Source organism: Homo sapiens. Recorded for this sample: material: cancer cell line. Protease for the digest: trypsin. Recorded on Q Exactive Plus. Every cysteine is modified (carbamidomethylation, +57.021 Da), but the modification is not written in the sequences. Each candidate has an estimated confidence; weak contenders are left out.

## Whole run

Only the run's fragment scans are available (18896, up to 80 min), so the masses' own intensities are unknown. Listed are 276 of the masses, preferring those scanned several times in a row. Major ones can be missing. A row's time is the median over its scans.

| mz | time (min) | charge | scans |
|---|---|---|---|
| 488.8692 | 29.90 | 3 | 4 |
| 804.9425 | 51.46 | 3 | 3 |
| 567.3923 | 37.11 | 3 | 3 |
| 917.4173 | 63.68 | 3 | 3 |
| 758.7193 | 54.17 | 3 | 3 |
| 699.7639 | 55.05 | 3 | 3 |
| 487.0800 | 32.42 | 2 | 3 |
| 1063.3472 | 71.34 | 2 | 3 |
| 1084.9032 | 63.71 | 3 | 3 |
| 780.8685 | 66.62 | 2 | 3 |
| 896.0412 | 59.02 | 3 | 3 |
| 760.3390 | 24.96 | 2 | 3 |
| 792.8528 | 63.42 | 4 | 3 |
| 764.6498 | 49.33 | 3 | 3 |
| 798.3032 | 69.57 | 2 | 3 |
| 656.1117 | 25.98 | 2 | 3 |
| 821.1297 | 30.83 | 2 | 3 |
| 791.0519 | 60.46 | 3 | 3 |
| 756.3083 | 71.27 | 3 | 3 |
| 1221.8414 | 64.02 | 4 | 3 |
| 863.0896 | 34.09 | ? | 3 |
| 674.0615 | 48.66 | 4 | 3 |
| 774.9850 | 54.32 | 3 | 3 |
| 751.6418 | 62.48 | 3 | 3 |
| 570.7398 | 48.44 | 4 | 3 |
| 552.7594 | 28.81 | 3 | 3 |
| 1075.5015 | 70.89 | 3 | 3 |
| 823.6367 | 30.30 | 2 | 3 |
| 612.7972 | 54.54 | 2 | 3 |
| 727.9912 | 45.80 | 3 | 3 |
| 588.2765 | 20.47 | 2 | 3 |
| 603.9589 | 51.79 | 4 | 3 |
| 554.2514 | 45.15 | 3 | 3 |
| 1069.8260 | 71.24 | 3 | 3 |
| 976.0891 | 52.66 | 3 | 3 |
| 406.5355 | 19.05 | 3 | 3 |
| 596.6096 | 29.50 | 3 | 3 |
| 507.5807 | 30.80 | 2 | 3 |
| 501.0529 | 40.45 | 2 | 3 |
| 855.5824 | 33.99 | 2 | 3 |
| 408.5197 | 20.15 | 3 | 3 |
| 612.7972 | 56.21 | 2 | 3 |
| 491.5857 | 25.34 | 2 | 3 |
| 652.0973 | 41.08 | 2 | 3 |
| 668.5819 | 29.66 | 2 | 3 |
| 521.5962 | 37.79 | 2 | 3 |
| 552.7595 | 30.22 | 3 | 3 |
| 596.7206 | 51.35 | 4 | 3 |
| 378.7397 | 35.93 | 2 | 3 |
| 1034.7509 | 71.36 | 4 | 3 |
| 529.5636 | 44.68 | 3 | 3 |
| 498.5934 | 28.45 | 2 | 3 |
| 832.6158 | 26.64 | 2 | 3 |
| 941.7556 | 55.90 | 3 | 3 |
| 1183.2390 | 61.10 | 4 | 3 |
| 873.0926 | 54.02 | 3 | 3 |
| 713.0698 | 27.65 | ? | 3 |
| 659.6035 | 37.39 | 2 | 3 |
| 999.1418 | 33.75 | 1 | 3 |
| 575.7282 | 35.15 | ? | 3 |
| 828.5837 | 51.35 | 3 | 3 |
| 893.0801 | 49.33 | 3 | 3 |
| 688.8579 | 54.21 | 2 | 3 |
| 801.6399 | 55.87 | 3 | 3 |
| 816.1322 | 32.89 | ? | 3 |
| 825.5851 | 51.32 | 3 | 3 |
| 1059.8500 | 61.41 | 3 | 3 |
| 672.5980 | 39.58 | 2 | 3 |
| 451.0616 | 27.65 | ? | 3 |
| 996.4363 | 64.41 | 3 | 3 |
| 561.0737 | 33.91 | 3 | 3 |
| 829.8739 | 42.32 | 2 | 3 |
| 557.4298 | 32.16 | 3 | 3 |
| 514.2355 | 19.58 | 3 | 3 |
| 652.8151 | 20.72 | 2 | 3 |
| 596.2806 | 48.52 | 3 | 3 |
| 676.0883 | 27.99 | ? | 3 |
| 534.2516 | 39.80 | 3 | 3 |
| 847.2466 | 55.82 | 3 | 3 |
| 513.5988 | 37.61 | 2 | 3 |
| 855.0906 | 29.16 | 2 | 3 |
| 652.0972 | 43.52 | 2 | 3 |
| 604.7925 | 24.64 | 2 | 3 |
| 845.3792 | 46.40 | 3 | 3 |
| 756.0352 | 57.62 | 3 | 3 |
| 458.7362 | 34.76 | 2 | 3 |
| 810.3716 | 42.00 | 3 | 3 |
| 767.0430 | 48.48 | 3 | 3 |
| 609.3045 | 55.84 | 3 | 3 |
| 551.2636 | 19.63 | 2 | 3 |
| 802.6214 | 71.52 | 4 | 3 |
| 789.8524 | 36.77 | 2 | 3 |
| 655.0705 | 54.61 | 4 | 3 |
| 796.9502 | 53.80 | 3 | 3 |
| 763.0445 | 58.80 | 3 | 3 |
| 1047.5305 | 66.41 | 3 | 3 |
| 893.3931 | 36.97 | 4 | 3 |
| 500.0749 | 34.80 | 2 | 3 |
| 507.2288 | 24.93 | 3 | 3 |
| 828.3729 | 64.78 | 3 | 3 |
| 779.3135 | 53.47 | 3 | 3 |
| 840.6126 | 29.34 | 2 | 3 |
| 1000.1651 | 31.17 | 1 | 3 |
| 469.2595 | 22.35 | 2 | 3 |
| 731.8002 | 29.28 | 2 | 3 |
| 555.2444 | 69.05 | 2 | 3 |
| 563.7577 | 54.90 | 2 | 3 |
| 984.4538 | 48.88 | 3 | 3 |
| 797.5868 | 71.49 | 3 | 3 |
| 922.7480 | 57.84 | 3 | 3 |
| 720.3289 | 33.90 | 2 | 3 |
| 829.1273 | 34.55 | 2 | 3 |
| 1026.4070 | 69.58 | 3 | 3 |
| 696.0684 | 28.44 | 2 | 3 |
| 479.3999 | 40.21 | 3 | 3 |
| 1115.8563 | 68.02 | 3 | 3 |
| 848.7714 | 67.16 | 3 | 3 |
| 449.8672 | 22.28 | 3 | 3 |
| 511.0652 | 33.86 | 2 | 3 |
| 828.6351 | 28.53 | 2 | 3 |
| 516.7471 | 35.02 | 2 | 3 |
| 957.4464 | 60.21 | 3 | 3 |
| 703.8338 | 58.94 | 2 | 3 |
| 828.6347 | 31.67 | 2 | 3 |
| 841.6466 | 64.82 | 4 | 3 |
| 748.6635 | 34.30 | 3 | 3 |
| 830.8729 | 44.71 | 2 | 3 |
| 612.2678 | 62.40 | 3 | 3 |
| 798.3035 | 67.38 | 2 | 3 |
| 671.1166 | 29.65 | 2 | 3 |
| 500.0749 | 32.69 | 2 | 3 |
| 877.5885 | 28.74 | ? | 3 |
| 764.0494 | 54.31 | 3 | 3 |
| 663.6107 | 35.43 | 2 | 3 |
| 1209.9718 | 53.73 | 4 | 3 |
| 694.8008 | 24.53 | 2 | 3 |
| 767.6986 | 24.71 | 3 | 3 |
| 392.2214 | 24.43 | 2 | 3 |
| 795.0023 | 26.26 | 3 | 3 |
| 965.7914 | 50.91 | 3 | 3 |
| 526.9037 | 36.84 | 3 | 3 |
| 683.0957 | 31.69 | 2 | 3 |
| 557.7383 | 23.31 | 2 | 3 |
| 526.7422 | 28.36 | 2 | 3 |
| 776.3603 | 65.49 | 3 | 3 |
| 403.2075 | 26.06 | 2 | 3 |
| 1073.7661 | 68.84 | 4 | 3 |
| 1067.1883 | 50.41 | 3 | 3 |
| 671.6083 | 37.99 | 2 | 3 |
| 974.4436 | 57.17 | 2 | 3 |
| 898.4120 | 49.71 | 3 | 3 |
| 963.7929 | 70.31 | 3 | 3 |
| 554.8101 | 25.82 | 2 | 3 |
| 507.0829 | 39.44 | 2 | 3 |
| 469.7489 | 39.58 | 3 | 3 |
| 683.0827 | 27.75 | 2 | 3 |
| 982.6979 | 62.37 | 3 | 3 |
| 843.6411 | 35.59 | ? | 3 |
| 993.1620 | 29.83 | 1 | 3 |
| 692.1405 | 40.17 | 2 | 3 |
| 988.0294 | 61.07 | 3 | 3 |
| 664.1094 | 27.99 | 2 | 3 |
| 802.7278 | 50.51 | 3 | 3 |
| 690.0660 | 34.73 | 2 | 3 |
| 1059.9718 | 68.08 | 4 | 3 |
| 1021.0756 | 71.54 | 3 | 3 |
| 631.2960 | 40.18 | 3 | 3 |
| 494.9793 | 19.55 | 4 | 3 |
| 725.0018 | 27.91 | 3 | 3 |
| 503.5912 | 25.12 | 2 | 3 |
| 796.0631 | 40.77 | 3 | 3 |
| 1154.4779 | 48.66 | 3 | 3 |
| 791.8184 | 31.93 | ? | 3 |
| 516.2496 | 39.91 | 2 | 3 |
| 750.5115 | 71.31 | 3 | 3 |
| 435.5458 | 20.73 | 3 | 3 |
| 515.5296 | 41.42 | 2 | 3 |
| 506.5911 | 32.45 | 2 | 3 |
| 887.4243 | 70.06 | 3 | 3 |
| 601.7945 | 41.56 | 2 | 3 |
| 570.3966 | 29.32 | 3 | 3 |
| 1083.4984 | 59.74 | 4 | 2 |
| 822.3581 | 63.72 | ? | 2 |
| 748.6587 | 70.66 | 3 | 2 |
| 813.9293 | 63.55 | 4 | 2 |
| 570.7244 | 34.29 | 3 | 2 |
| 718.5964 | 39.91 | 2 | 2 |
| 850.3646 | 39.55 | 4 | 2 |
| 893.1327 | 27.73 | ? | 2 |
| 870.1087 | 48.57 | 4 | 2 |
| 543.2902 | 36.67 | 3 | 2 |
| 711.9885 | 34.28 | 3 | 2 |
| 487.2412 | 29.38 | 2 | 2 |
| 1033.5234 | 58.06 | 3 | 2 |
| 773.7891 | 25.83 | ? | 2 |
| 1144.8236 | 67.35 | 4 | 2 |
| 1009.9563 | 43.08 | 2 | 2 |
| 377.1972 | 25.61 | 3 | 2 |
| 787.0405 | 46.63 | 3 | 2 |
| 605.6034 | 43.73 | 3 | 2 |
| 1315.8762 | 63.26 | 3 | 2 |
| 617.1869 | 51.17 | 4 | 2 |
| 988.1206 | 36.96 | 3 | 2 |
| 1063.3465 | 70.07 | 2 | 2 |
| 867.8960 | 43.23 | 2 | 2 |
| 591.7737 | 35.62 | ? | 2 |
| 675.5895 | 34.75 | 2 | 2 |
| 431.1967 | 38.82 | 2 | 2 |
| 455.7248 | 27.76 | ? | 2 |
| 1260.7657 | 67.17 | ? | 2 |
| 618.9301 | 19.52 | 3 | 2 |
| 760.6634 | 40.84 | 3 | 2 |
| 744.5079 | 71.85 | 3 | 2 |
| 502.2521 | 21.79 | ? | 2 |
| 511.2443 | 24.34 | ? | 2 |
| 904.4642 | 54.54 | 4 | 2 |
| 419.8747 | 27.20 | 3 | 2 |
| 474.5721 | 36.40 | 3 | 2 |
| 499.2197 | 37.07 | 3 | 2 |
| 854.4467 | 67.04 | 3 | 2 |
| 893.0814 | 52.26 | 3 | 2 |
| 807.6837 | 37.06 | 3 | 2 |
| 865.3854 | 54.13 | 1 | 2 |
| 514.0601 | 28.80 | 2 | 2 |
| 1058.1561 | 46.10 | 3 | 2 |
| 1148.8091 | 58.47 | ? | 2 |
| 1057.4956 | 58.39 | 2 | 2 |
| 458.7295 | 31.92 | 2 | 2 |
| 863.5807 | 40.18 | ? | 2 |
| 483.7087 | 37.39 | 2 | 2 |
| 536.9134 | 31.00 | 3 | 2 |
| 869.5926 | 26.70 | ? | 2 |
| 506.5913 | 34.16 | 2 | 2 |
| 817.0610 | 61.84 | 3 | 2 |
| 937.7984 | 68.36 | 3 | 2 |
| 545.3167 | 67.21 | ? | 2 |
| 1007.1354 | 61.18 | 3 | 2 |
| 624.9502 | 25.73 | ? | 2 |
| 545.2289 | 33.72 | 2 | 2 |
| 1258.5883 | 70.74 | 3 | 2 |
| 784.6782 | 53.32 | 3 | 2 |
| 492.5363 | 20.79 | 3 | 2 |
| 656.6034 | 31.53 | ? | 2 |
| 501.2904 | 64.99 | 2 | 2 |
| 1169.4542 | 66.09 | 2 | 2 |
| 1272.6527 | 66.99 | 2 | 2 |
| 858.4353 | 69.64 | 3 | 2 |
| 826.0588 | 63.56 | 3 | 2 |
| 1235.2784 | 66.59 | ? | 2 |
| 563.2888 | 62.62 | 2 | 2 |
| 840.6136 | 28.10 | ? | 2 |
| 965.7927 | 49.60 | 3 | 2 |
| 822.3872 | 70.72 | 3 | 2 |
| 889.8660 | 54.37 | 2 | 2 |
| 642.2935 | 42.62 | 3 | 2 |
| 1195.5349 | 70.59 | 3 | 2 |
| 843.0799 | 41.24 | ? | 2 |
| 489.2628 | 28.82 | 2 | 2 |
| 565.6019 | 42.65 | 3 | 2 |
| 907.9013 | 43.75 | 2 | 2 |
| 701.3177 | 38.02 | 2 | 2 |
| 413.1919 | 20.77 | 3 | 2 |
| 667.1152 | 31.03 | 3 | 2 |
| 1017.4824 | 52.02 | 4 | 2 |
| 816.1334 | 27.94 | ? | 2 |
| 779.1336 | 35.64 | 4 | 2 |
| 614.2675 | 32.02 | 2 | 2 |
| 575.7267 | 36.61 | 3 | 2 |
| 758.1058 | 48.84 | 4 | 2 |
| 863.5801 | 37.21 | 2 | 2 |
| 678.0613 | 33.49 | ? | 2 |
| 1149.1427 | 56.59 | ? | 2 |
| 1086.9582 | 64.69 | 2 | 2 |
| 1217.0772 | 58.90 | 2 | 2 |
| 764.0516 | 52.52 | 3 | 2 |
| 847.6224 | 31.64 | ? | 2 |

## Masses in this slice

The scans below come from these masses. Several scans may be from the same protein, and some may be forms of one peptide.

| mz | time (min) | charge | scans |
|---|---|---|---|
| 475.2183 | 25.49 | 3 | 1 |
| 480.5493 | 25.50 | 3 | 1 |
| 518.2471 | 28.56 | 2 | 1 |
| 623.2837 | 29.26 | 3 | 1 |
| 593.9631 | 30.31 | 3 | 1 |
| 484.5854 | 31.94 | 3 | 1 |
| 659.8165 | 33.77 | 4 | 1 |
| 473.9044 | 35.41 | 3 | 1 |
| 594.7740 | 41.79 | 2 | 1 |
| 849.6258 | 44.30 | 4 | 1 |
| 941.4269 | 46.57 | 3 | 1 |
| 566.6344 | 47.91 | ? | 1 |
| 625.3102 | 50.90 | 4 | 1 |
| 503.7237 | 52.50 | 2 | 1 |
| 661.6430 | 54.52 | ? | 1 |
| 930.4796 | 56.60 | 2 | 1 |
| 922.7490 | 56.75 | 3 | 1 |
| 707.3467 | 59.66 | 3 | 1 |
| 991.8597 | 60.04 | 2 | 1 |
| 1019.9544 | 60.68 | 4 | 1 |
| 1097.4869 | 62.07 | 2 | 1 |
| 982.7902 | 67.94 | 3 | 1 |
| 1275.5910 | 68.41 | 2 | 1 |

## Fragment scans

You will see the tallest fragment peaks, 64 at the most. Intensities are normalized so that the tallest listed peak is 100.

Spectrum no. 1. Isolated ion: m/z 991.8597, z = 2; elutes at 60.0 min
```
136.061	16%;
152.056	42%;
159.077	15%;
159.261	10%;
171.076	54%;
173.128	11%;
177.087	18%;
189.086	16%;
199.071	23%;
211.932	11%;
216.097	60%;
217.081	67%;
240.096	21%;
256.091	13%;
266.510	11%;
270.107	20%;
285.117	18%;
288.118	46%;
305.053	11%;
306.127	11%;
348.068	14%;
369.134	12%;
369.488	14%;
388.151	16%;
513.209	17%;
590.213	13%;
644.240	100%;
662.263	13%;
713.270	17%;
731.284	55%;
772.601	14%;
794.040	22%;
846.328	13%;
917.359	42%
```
Best match: SGAMSPMS(+79.97)WNSDASTSEAS
Reliability: 0.30
Alternatives: SGAMSPMSWNSDAS(+79.97)TSEAS, probability 0.20; SGAMSPMSWNS(+79.97)DASTSEAS, probability 0.15; SGAMS(+79.97)PMSWNSDASTSEAS, probability 0.10
Source protein: FAS-associated death domain protein (FADD, Q13158), if the peptide is right
Identified fragments, assuming the first: 177.087 is y2 | 306.127 is y3 | 216.097 is b3 | 662.263 is b7 | 159.077 is y2-H2O | 288.118 is y3-H2O | 513.209 is b6-H2O | 731.284 is b8-H3PO4 | 917.359 is b9-H3PO4

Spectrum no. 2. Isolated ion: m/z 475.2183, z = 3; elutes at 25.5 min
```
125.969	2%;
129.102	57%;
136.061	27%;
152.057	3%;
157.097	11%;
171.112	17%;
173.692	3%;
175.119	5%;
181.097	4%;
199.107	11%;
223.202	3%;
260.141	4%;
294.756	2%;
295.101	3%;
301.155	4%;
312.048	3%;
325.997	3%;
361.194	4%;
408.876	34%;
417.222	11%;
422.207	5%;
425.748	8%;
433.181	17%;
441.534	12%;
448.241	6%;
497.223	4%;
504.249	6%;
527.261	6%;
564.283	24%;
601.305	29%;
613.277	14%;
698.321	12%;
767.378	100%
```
Best match: TPTMKPS(+79.97)PSQNR
Reliability: 0.99
Source protein: Striated muscle preferentially expressed protein kinase (SPEG, Q15772)
Identified fragments: 175.119 is y1 | 417.222 is y3 | 504.249 is y4 | 601.305 is y5 | 301.155 is y5++ | 433.181 is y7++ | 497.223 is y8++ | 613.277 is y10++ | 441.534 is y11+++ | 199.107 is b2 | 767.378 is y7-H3PO4 | 448.241 is y8-H3PO4++ | 564.283 is y10-H3PO4++ | 181.097 is b2-H2O | 171.112 is a2 | 260.141 is internal MK

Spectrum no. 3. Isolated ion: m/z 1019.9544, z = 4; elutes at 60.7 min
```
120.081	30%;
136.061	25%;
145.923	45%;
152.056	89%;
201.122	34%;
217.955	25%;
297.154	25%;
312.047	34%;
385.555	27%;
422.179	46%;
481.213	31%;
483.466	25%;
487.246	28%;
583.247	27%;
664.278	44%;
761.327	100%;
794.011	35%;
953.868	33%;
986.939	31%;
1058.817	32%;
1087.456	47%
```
Best match: SLASQPTELNSEVLEQSQQSTSLTFGEGAES(+79.97)PGGQSCR
Reliability: 0.60
Source protein: FERM, ARHGEF and pleckstrin domain-containing protein 1 (FARP1, Q9Y4F1), if the peptide is right
Identified fragments: 422.179 is y3 | 664.278 is y6 | 761.327 is y7 | 201.122 is b2 | 487.246 is b5 | 1087.456 is y11-H3PO4 | 120.081 is Imm-F

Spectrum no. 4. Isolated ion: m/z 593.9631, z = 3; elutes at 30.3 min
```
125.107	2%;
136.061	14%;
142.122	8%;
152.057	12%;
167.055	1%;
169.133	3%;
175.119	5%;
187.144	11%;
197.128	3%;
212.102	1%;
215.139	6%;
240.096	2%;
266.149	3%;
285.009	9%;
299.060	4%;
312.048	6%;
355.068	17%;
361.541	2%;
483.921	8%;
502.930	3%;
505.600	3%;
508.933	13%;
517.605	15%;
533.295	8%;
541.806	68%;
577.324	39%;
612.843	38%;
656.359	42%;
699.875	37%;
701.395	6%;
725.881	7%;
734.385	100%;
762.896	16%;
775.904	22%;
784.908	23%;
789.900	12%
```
Best match: LTS(+79.97)SSAAPQRPISTQR
Reliability: 0.95
Source protein: Microtubule-associated protein RP/EB family member 1 (MAPRE1, Q15691)
Identified fragments: 175.119 is y1 | 701.395 is y6 | 541.806 is y9++ | 577.324 is y10++ | 612.843 is y11++ | 656.359 is y12++ | 699.875 is y13++ | 215.139 is b2 | 533.295 is y9-NH3++ | 734.385 is y14-H3PO4++ | 784.908 is y15-H3PO4++ | 197.128 is b2-H2O | 187.144 is a2

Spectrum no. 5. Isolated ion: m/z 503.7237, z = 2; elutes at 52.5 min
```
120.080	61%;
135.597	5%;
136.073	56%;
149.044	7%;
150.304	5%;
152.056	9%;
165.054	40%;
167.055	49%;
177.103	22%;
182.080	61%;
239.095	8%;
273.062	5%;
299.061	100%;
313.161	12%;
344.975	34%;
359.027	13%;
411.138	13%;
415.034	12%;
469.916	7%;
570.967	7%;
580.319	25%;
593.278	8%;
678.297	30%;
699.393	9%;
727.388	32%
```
Best match: SRS(+79.97)PLGFY
Reliability: 0.60
Alternatives: S(+79.97)RSPLGFY, probability 0.20
Source protein: RNA-binding protein 12B (RBM12B, Q8IXT5), if the peptide is right
Identified fragments, assuming the first: 182.080 is y1 | 411.138 is b3 | 678.297 is b6 | 313.161 is b3-H3PO4 | 580.319 is b6-H3PO4 | 727.388 is b7-H3PO4 | 120.080 is Imm-F | 136.073 is Imm-Y

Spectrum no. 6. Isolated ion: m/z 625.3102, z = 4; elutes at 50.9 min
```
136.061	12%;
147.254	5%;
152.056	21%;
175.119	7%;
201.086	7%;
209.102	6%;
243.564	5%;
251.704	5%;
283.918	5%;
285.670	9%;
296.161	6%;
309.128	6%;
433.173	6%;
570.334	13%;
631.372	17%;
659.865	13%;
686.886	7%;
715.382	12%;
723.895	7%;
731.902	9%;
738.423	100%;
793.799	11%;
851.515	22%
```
Best match: KS(+79.97)PTMEQAVQTASAHLPAPAAVGR
Reliability: 0.75
Alternatives: KSPT(+79.97)MEQAVQTASAHLPAPAAVGR, probability 0.15
Source protein: Protein LSM14 homolog A (LSM14A, Q8ND56)
Identified fragments, assuming the first: 175.119 is y1 | 570.334 is y6 | 285.670 is y6++ | 738.423 is y8 | 851.515 is y9 | 659.865 is y14++ | 723.895 is y15++ | 715.382 is y15-NH3++ | 209.102 is internal AH

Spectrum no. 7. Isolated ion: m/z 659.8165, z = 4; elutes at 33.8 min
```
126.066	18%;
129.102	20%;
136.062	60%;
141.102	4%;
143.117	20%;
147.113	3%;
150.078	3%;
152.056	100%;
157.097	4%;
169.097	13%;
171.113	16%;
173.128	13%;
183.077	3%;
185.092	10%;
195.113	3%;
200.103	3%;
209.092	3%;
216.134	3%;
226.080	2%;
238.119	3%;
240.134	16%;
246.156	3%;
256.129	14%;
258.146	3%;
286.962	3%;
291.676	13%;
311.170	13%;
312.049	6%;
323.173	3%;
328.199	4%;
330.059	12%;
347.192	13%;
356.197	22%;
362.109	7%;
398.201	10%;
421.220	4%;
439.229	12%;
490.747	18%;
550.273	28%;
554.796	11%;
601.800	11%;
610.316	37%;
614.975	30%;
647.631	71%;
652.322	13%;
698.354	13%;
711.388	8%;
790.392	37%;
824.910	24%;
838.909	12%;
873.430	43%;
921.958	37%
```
Best match: AVSPAAAQPPS(+79.97)PSSAEKPGDEPGRPR
Reliability: 0.90
Source protein: Striated muscle preferentially expressed protein kinase (SPEG, Q15772)
Identified fragments: 291.676 is y5++ | 711.388 is y6 | 356.197 is y6++ | 490.747 is y9++ | 554.796 is y10++ | 698.354 is y13++ | 790.392 is y15++ | 647.631 is y18+++ | 171.113 is b2 | 258.146 is b3 | 347.192 is y6-H2O++ | 610.316 is y11-H2O++ | 824.910 is y16-H3PO4++ | 921.958 is y18-H3PO4++ | 240.134 is b3-H2O | 143.117 is a2 | 141.102 is internal PA-CO | 157.097 is internal SP-CO | 169.097 is internal PA | 185.092 is internal SP | 195.113 is internal PP | 200.103 is internal AQ | 238.119 is internal SPA-H2O | 256.129 is internal SPA | 311.170 is internal PAAA | 323.173 is internal QPP | 362.109 is internal PPS(+79.97) | 398.201 is internal KPGD | 439.229 is internal PAAAQ

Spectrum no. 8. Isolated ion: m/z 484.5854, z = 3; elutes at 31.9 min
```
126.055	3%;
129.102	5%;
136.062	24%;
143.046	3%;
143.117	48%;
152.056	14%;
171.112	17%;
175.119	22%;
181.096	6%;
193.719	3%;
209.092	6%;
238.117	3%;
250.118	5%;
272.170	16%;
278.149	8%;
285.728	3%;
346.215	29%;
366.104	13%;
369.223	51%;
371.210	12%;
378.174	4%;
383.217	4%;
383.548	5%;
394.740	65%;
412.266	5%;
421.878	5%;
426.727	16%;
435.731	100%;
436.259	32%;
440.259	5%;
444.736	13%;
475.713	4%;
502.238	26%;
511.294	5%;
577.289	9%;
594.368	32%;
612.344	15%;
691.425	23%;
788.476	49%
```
Best match: no peptide assigned

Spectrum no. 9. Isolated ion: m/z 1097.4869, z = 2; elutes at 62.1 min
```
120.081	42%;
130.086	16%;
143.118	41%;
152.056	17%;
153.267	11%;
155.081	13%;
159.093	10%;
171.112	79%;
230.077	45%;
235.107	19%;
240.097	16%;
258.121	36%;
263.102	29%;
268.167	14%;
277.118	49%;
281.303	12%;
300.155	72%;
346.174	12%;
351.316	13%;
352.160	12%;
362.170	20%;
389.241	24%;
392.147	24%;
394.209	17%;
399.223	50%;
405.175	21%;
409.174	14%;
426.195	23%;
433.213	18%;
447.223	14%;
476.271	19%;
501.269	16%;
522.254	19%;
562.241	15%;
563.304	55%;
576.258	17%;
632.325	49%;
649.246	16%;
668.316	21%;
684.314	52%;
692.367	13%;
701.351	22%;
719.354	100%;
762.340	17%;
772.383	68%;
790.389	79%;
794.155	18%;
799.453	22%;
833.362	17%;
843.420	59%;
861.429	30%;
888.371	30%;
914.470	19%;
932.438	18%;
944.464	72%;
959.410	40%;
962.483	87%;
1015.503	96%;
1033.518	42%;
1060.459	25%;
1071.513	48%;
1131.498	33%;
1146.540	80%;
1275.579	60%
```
Best match: VALDFEQEMATAASS(+79.97)SSLEK
Reliability: 0.85
Alternatives: VALDFEQEMATAASSS(+79.97)SLEK, probability 0.10
Source protein: Actin, cytoplasmic 2 (ACTG1, P63261) (or a close relative)
Identified fragments, assuming the first: 389.241 is y3 | 476.271 is y4 | 563.304 is y5 | 888.371 is y8 | 959.410 is y9 | 1060.459 is y10 | 1131.498 is y11 | 171.112 is b2 | 399.223 is b4 | 932.438 is b8 | 130.086 is y1-NH3 | 632.325 is y6-H3PO4 | 719.354 is y7-H3PO4 | 790.389 is y8-H3PO4 | 861.429 is y9-H3PO4 | 962.483 is y10-H3PO4 | 1033.518 is y11-H3PO4 | 143.118 is a2 | 300.155 is internal ALD | 392.147 is internal DFE | 405.175 is internal FEQ | 447.223 is internal ALDF | 120.081 is Imm-F

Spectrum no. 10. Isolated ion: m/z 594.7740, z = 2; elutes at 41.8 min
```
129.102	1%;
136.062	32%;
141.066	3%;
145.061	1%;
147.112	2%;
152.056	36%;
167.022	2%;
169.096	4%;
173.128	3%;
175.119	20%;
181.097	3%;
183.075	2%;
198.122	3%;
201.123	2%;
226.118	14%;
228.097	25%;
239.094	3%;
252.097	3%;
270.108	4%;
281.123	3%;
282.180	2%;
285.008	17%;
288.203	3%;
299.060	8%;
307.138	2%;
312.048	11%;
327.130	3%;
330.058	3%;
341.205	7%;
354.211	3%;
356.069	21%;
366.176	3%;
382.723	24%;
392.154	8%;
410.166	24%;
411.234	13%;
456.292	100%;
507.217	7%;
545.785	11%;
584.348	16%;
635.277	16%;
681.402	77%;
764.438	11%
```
Best match: (-17.03)-QASGT(+79.97)PQPALR
Reliability: 0.99
Source protein: Pleckstrin homology-like domain family B member 2 (PHLDB2, Q86SQ0)
Identified fragments: 175.119 is y1 | 288.203 is y2 | 456.292 is y4 | 584.348 is y5 | 681.402 is y6 | 341.205 is y6++ | 183.075 is b2 | 270.108 is b3 | 327.130 is b4 | 764.438 is y7-H3PO4 | 382.723 is y7-H3PO4++ | 411.234 is y8-H3PO4++ | 252.097 is b3-H2O | 410.166 is b5-H3PO4 | 507.217 is b6-H3PO4 | 635.277 is b7-H3PO4 | 545.785 is precursor-H3PO4++ | 145.061 is internal SG | 169.096 is internal PA | 198.122 is internal PQ-CO | 226.118 is internal PQ | 282.180 is internal PAL

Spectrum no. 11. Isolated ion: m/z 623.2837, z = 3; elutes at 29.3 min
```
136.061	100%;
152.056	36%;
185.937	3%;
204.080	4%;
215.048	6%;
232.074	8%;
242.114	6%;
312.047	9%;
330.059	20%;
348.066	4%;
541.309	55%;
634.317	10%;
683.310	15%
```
Best match: ACTGLSGPGSGSKS(+79.97)PPATR
Reliability: 0.30
Alternatives: ACTGLSGPGSGS(+79.97)KSPPATR, probability 0.10; ACTGLS(+79.97)GPGSGSKSPPATR, probability 0.10; ACTGLSGPGS(+79.97)GSKSPPATR, probability 0.05
Source protein: Protein capicua homolog (CIC, Q96RK0), if the peptide is right
Identified fragments, assuming the first: 541.309 is y5 | 683.310 is y14++ | 232.074 is b2 | 634.317 is y14-H3PO4++ | 204.080 is a2 | 242.114 is internal SGP

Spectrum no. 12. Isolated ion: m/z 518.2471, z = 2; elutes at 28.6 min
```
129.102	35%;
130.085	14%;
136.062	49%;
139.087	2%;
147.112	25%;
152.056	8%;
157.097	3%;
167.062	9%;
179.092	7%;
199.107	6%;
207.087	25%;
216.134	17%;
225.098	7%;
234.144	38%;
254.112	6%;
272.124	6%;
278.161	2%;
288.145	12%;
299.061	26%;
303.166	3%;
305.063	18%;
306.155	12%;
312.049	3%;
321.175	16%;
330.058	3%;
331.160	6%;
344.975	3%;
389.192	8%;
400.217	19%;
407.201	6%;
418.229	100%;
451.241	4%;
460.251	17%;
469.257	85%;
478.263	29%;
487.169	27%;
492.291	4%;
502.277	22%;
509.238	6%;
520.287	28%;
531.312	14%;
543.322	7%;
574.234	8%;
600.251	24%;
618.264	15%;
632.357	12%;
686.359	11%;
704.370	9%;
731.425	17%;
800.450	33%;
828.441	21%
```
Best match: HS(+79.97)VTLPSSK
Reliability: 0.99
Source protein: mRNA decay activator protein ZFP36L1 (ZFP36L1, Q07352)
Identified fragments: 147.112 is y1 | 234.144 is y2 | 321.175 is y3 | 418.229 is y4 | 531.312 is y5 | 632.357 is y6 | 731.425 is y7 | 305.063 is b2 | 618.264 is b5 | 129.102 is y1-H2O | 130.085 is y1-NH3 | 216.134 is y2-H2O | 303.166 is y3-H2O | 400.217 is y4-H2O | 800.450 is y8-H3PO4 | 207.087 is b2-H3PO4 | 306.155 is b3-H3PO4 | 407.201 is b4-H3PO4 | 487.169 is b4-H2O | 520.287 is b5-H3PO4 | 600.251 is b5-H2O | 704.370 is b7-H3PO4 | 469.257 is precursor-H3PO4++ | 509.238 is precursor-H2O++ | 254.112 is internal PSS-H2O | 272.124 is internal PSS

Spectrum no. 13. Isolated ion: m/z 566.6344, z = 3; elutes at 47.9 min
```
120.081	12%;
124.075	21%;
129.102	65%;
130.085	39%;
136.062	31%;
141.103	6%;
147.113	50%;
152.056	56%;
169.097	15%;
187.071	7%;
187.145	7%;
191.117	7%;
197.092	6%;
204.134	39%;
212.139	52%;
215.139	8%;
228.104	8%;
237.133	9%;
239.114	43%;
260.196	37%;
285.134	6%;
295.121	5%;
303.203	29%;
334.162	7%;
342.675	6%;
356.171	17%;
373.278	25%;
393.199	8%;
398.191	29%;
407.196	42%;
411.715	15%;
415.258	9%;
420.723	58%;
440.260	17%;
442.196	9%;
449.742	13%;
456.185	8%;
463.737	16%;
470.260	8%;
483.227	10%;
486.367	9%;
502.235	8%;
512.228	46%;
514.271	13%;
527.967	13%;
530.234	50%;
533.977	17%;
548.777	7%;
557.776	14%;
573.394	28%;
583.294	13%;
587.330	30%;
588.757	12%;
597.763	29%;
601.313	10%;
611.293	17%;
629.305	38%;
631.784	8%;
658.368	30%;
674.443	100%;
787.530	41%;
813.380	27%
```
Best match: NKRDS(+79.97)TEITSILLK
Reliability: 0.80
Alternatives: NKRDST(+79.97)EITSILLK, probability 0.15
Source protein: E3 ubiquitin-protein ligase HACE1 (HACE1, Q8IYU2)
Identified fragments, assuming the first: 147.113 is y1 | 260.196 is y2 | 373.278 is y3 | 187.145 is y3++ | 486.367 is y4 | 573.394 is y5 | 674.443 is y6 | 787.530 is y7 | 514.271 is b4 | 456.185 is b7++ | 129.102 is y1-H2O | 130.085 is y1-NH3 | 583.294 is b5-H3PO4 | 342.675 is b6-H3PO4++ | 813.380 is b7-H3PO4 | 407.196 is b7-H3PO4++ | 463.737 is b8-H3PO4++ | 557.776 is b10-H3PO4++ | 597.763 is b10-H2O++ | 533.977 is precursor-H3PO4+++

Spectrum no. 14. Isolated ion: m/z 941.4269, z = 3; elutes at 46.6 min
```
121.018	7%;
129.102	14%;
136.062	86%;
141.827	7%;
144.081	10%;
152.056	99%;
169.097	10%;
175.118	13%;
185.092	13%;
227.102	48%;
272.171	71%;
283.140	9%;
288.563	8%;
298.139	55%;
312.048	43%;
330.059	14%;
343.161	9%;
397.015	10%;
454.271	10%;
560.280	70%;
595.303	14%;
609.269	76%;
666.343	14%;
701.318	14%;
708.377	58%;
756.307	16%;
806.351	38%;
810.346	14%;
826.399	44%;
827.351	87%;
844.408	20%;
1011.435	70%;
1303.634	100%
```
Best match: APSQDQEAPSPEALPSPGQEPAAGAS(+79.97)PR
Reliability: 0.90
Source protein: Striated muscle preferentially expressed protein kinase (SPEG, Q15772)
Identified fragments: 175.118 is y1 | 272.171 is y2 | 806.351 is y8 | 609.269 is y12++ | 701.318 is y14++ | 169.097 is b2 | 756.307 is b7 | 827.351 is b8 | 1011.435 is b10 | 708.377 is y8-H3PO4 | 560.280 is y12-H3PO4++ | 1303.634 is y14-H3PO4 | 185.092 is internal PS | 227.102 is internal PE | 283.140 is internal PGQ | 298.139 is internal EAP | 595.303 is internal PSPEAL

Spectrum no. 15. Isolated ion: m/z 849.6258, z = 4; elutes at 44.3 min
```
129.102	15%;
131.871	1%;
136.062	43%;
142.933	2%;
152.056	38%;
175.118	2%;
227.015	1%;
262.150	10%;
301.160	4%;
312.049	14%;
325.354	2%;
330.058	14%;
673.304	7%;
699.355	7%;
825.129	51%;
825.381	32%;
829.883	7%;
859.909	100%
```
Best match: GSRPMS(+79.97)MYETGSGQKPYLPMGEASRPEESR
Reliability: 0.20
Alternatives: GSRPMSMY(+79.97)ETGSGQKPYLPMGEASRPEESR, probability 0.15; GSRPMSMYETGS(+79.97)GQKPYLPMGEASRPEESR, probability 0.10; GSRPMSMYET(+79.97)GSGQKPYLPMGEASRPEESR, probability 0.10
Source protein: ARF GTPase-activating protein GIT2 (GIT2, Q14161), if the peptide is right
Identified fragments, assuming the first: 175.118 is y1 | 262.150 is y2 | 673.304 is y12++ | 859.909 is y15++ | 301.160 is b3 | 825.129 is precursor-H3PO4++++ | 825.381 is precursor-H3PO4++++ 13C

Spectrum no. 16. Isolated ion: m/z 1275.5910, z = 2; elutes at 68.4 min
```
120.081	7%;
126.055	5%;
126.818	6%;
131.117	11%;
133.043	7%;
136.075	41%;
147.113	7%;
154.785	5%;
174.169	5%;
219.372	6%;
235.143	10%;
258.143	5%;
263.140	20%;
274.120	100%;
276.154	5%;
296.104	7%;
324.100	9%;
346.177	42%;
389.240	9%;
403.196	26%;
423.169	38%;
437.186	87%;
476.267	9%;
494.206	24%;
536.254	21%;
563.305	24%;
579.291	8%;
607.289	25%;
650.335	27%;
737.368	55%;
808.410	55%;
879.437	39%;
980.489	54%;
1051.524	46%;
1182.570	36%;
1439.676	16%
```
Against scan 9, the neutral mass is about 356.21 Da heavier. The peaks in common include scan 9's y3, y4 and y5.
Best match: LCYVALDFEQEMATAASSSSLEK
Reliability: 0.99
Source protein: Actin, cytoplasmic 2 (ACTG1, P63261) (or a close relative)
Identified fragments: 147.113 is y1 | 276.154 is y2 | 389.240 is y3 | 476.267 is y4 | 563.305 is y5 | 650.335 is y6 | 737.368 is y7 | 808.410 is y8 | 879.437 is y9 | 980.489 is y10 | 1051.524 is y11 | 1182.570 is y12 | 1439.676 is y14 | 274.120 is b2 | 437.186 is b3 | 536.254 is b4 | 607.289 is b5 | 258.143 is y2-H2O | 579.291 is a5 | 235.143 is internal YV-CO | 263.140 is internal YV | 296.104 is internal CY-CO | 324.100 is internal CY | 423.169 is internal CYV | 494.206 is internal CYVA | 120.081 is Imm-F | 133.043 is Imm-C(cam) | 136.075 is Imm-Y

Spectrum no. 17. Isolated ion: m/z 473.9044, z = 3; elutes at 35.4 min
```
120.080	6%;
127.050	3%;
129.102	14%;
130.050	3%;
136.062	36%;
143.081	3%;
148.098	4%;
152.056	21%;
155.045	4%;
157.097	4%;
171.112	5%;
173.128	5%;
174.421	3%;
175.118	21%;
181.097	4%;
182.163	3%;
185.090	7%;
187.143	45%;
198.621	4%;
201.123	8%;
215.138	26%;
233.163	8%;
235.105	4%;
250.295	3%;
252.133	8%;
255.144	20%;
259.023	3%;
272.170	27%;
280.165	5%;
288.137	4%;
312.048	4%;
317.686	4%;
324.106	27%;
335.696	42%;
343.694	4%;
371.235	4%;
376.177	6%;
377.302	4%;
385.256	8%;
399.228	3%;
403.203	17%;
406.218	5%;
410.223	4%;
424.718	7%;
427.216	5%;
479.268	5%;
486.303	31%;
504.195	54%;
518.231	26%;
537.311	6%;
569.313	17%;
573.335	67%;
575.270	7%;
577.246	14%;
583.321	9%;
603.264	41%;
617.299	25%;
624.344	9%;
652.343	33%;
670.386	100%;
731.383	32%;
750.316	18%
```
Best match: RS(+79.97)PTVEPSTLPR
Reliability: 0.98
Source protein: Uncharacterized protein KIAA1671 (KIAA1671, Q9BY89)
Identified fragments: 175.118 is y1 | 272.170 is y2 | 385.256 is y3 | 486.303 is y4 | 573.335 is y5 | 670.386 is y6 | 335.696 is y6++ | 324.106 is b2 | 750.316 is b6 | 518.231 is b9++ | 255.144 is y2-NH3 | 504.195 is b4-H2O | 603.264 is b5-H2O | 652.343 is b6-H3PO4 | 157.097 is internal PS-CO | 173.128 is internal TV-CO | 185.090 is internal PS | 187.143 is internal TL-CO | 201.123 is internal TV | 215.138 is internal TL | 427.216 is internal PTVE

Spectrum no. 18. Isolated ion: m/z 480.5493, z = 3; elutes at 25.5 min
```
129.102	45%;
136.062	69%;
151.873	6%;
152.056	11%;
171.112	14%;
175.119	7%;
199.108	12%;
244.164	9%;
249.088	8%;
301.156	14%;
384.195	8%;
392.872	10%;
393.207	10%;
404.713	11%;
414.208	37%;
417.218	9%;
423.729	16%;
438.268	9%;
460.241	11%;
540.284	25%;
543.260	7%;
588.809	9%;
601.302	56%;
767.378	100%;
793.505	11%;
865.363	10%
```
Relative to scan 2, this peptide measures about 15.99 Da heavier. Recurring here: that scan's b2, y1, y3, y5 and y5++.
Best match: TPTM(+15.99)KPS(+79.97)PSQNR
Reliability: 0.90
Source protein: Striated muscle preferentially expressed protein kinase (SPEG, Q15772)
Identified fragments: 175.119 is y1 | 417.218 is y3 | 601.302 is y5 | 301.156 is y5++ | 865.363 is y7 | 199.108 is b2 | 767.378 is y7-H3PO4 | 384.195 is y7-H3PO4++ | 171.112 is a2 | 249.088 is internal TM(+15.99)

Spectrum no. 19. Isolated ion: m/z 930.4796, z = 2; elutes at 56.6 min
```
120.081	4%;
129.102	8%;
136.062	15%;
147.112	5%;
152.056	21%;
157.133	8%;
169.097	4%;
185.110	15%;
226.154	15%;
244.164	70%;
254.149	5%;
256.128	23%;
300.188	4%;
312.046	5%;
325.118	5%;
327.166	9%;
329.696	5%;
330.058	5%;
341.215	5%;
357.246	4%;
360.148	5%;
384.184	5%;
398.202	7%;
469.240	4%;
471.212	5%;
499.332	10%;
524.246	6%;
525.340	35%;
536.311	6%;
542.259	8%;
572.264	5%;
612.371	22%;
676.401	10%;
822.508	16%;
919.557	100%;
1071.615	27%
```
Best match: ALSSGGSITS(+79.97)PPLSPALPK
Reliability: 0.50
Alternatives: ALSSGGS(+79.97)ITSPPLSPALPK, probability 0.15; ALSSGGSIT(+79.97)SPPLSPALPK, probability 0.10; ALS(+79.97)SGGSITSPPLSPALPK, probability 0.05
Source protein: GRB10-interacting GYF protein 2 (GIGYF2, Q6Y7W6)
Identified fragments, assuming the first: 147.112 is y1 | 244.164 is y2 | 357.246 is y3 | 525.340 is y5 | 612.371 is y6 | 822.508 is y8 | 919.557 is y9 | 129.102 is y1-H2O | 226.154 is y2-H2O | 254.149 is b3-H2O | 398.202 is b5-H2O | 542.259 is b7-H2O | 157.133 is a2 | 169.097 is internal PA | 256.128 is internal SPA

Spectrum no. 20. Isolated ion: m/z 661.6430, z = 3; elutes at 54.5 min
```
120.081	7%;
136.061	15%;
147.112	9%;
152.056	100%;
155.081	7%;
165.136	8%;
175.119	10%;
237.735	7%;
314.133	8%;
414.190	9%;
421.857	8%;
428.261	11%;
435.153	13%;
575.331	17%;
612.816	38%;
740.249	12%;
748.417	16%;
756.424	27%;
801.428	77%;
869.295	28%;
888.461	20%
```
Best match: RGS(+79.97)MNNELLSPEFGPVR
Reliability: 0.99
Source protein: Membrane-associated phosphatidylinositol transfer protein 1 (PITPNM1, O00562)
Identified fragments: 175.119 is y1 | 428.261 is y4 | 575.331 is y5 | 801.428 is y7 | 888.461 is y8 | 740.249 is b6 | 869.295 is b7 | 435.153 is b7++ | 414.190 is b4-H3PO4 | 155.081 is internal GP | 314.133 is internal SPE | 120.081 is Imm-F

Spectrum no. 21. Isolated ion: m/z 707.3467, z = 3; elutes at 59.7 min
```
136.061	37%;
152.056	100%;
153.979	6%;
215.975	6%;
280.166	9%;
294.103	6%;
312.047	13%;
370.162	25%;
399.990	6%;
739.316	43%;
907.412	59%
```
Best match: VTPLPSLAS(+79.97)PAVPAPGYCSR
Reliability: 0.30
Alternatives: VT(+79.97)PLPSLASPAVPAPGYCSR, probability 0.20; VTPLPS(+79.97)LASPAVPAPGYCSR, probability 0.05
Source protein: Holliday junction recognition protein (HJURP, Q8NCD3), if the peptide is right
Identified fragments, assuming the first: 739.316 is y6 | 370.162 is y6++ | 907.412 is y8 | 280.166 is b3-H2O

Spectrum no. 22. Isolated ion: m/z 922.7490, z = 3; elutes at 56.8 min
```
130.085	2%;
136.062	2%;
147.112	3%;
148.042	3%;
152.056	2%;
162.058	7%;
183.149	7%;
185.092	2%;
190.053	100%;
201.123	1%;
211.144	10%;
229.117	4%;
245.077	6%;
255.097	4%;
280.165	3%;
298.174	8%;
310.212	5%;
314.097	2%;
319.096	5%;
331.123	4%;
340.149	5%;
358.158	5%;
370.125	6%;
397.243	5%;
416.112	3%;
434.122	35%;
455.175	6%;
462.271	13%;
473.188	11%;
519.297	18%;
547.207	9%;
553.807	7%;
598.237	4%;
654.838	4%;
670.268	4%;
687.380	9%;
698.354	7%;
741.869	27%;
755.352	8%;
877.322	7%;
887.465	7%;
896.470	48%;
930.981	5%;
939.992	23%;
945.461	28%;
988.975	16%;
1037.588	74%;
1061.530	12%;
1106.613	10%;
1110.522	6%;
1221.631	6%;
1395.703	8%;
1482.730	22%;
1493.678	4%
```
Best match: (+42.01)-M(+15.99)EDLDQSPLVSSSDS(+79.97)PPRPQPAFK
Reliability: 0.99
Source protein: Reticulon-4 (RTN4, Q9NQC3)
Identified fragments: 147.112 is y1 | 462.271 is y4 | 687.380 is y6 | 1037.588 is y9 | 519.297 is y9++ | 1493.678 is y13 | 945.461 is y17++ | 988.975 is y18++ | 1110.522 is y20++ | 190.053 is b1 | 319.096 is b2 | 434.122 is b3 | 547.207 is b4 | 877.322 is b7 | 130.085 is y1-NH3 | 1106.613 is y10-H3PO4 | 553.807 is y10-H3PO4++ | 1221.631 is y11-H3PO4 | 654.838 is y12-H3PO4++ | 1395.703 is y13-H3PO4 | 698.354 is y13-H3PO4++ | 1482.730 is y14-H3PO4 | 741.869 is y14-H3PO4++ | 896.470 is y17-H3PO4++ | 939.992 is y18-H3PO4++ | 1061.530 is y20-H3PO4++ | 255.097 is b2-CH4SO | 370.125 is b3-CH4SO | 416.112 is b3-H2O | 598.237 is b5-CH4SO | 162.058 is a1 | 183.149 is internal PL-CO | 185.092 is internal SP | 201.123 is internal DL-CO | 211.144 is internal PL | 229.117 is internal DL | 245.077 is internal ED | 280.165 is internal SPL-H2O | 298.174 is internal SPL | 310.212 is internal PLV | 331.123 is internal DQS | 340.149 is internal EDL-H2O | 358.158 is internal EDL | 397.243 is internal SPLV | 473.188 is internal EDLD

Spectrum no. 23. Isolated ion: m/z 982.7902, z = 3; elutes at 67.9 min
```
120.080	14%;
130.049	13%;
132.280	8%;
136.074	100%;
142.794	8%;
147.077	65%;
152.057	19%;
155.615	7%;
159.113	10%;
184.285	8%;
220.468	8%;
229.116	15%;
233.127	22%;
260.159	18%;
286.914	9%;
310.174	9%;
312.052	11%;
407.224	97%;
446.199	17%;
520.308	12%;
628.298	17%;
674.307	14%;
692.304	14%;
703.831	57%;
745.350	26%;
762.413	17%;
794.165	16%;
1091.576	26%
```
Best match: DLPHSVIDNDNYLNFSSLS(+79.97)SGALPYK
Reliability: 0.35
Alternatives: DLPHSVIDNDNYLNFSSLSS(+79.97)GALPYK, probability 0.30; DLPHSVIDNDNYLNFSS(+79.97)LSSGALPYK, probability 0.15; DLPHSVIDNDNYLNFS(+79.97)SLSSGALPYK, probability 0.05
Source protein: Pleckstrin homology-like domain family B member 2 (PHLDB2, Q86SQ0)
Identified fragments, assuming the first: 310.174 is y2 | 407.224 is y3 | 520.308 is y4 | 229.116 is b2 | 762.413 is b7 | 692.304 is b12++ | 147.077 is y2-NH3++ | 120.080 is Imm-F | 136.074 is Imm-Y

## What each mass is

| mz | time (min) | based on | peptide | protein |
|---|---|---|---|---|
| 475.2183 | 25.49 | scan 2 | TPTMKPS(+79.97)PSQNR | SPEG |
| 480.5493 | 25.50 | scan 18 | TPTM(+15.99)KPS(+79.97)PSQNR | SPEG |
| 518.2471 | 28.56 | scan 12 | HS(+79.97)VTLPSSK | ZFP36L1 |
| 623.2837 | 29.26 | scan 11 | ACTGLSGPGSGSKS(+79.97)PPATR (only a guess) | CIC, if the peptide is right |
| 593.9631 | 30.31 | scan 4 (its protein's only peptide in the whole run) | LTS(+79.97)SSAAPQRPISTQR | MAPRE1 (rests on one peptide) |
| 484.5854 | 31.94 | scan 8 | not assigned | - |
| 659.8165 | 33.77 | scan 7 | AVSPAAAQPPS(+79.97)PSSAEKPGDEPGRPR | SPEG |
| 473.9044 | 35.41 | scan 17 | RS(+79.97)PTVEPSTLPR | KIAA1671 |
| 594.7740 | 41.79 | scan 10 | (-17.03)-QASGT(+79.97)PQPALR | PHLDB2 |
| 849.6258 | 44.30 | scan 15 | GSRPMS(+79.97)MYETGSGQKPYLPMGEASRPEESR (only a guess) | GIT2, if the peptide is right |
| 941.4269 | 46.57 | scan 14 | APSQDQEAPSPEALPSPGQEPAAGAS(+79.97)PR | SPEG |
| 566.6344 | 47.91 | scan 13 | NKRDS(+79.97)TEITSILLK (site uncertain) | HACE1 |
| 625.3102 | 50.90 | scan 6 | KS(+79.97)PTMEQAVQTASAHLPAPAAVGR (site uncertain) | LSM14A |
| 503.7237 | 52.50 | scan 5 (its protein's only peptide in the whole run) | SRS(+79.97)PLGFY (uncertain) | RBM12B, if the peptide is right (rests on one peptide) |
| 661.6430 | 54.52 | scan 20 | RGS(+79.97)MNNELLSPEFGPVR | PITPNM1 |
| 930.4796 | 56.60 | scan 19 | ALSSGGSITS(+79.97)PPLSPALPK (site uncertain) | GIGYF2 |
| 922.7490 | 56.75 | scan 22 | (+42.01)-M(+15.99)EDLDQSPLVSSSDS(+79.97)PPRPQPAFK | RTN4 |
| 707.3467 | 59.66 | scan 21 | VTPLPSLAS(+79.97)PAVPAPGYCSR (only a guess) | HJURP, if the peptide is right |
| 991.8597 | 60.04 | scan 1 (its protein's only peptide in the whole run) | SGAMSPMS(+79.97)WNSDASTSEAS (only a guess) | FADD, if the peptide is right (rests on one peptide) |
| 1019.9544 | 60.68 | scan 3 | SLASQPTELNSEVLEQSQQSTSLTFGEGAES(+79.97)PGGQSCR (uncertain) | FARP1, if the peptide is right |
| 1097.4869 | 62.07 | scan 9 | VALDFEQEMATAASS(+79.97)SSLEK (site uncertain) | ACTG1 (or a close relative) |
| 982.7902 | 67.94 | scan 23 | DLPHSVIDNDNYLNFSSLS(+79.97)SGALPYK (site uncertain) | PHLDB2 |
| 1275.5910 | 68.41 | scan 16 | LCYVALDFEQEMATAASSSSLEK | ACTG1 (or a close relative) |

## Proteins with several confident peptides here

- Scans 2, 7, 14 and 18: 3 peptides of Striated muscle preferentially expressed protein kinase (SPEG, Q15772). These scans cover residues 547-572, 847-858 and 1979-2006 of its 3267 residues.
- Scans 9 and 16: 2 peptides of Actin, cytoplasmic 2 (ACTG1, P63261). These scans cover residues 216-238 of its 375 residues. Each could also come from a close relative.
- Scans 10 and 23: 2 peptides of Pleckstrin homology-like domain family B member 2 (PHLDB2, Q86SQ0). These scans cover residues 290-315 and 400-410 of its 1253 residues.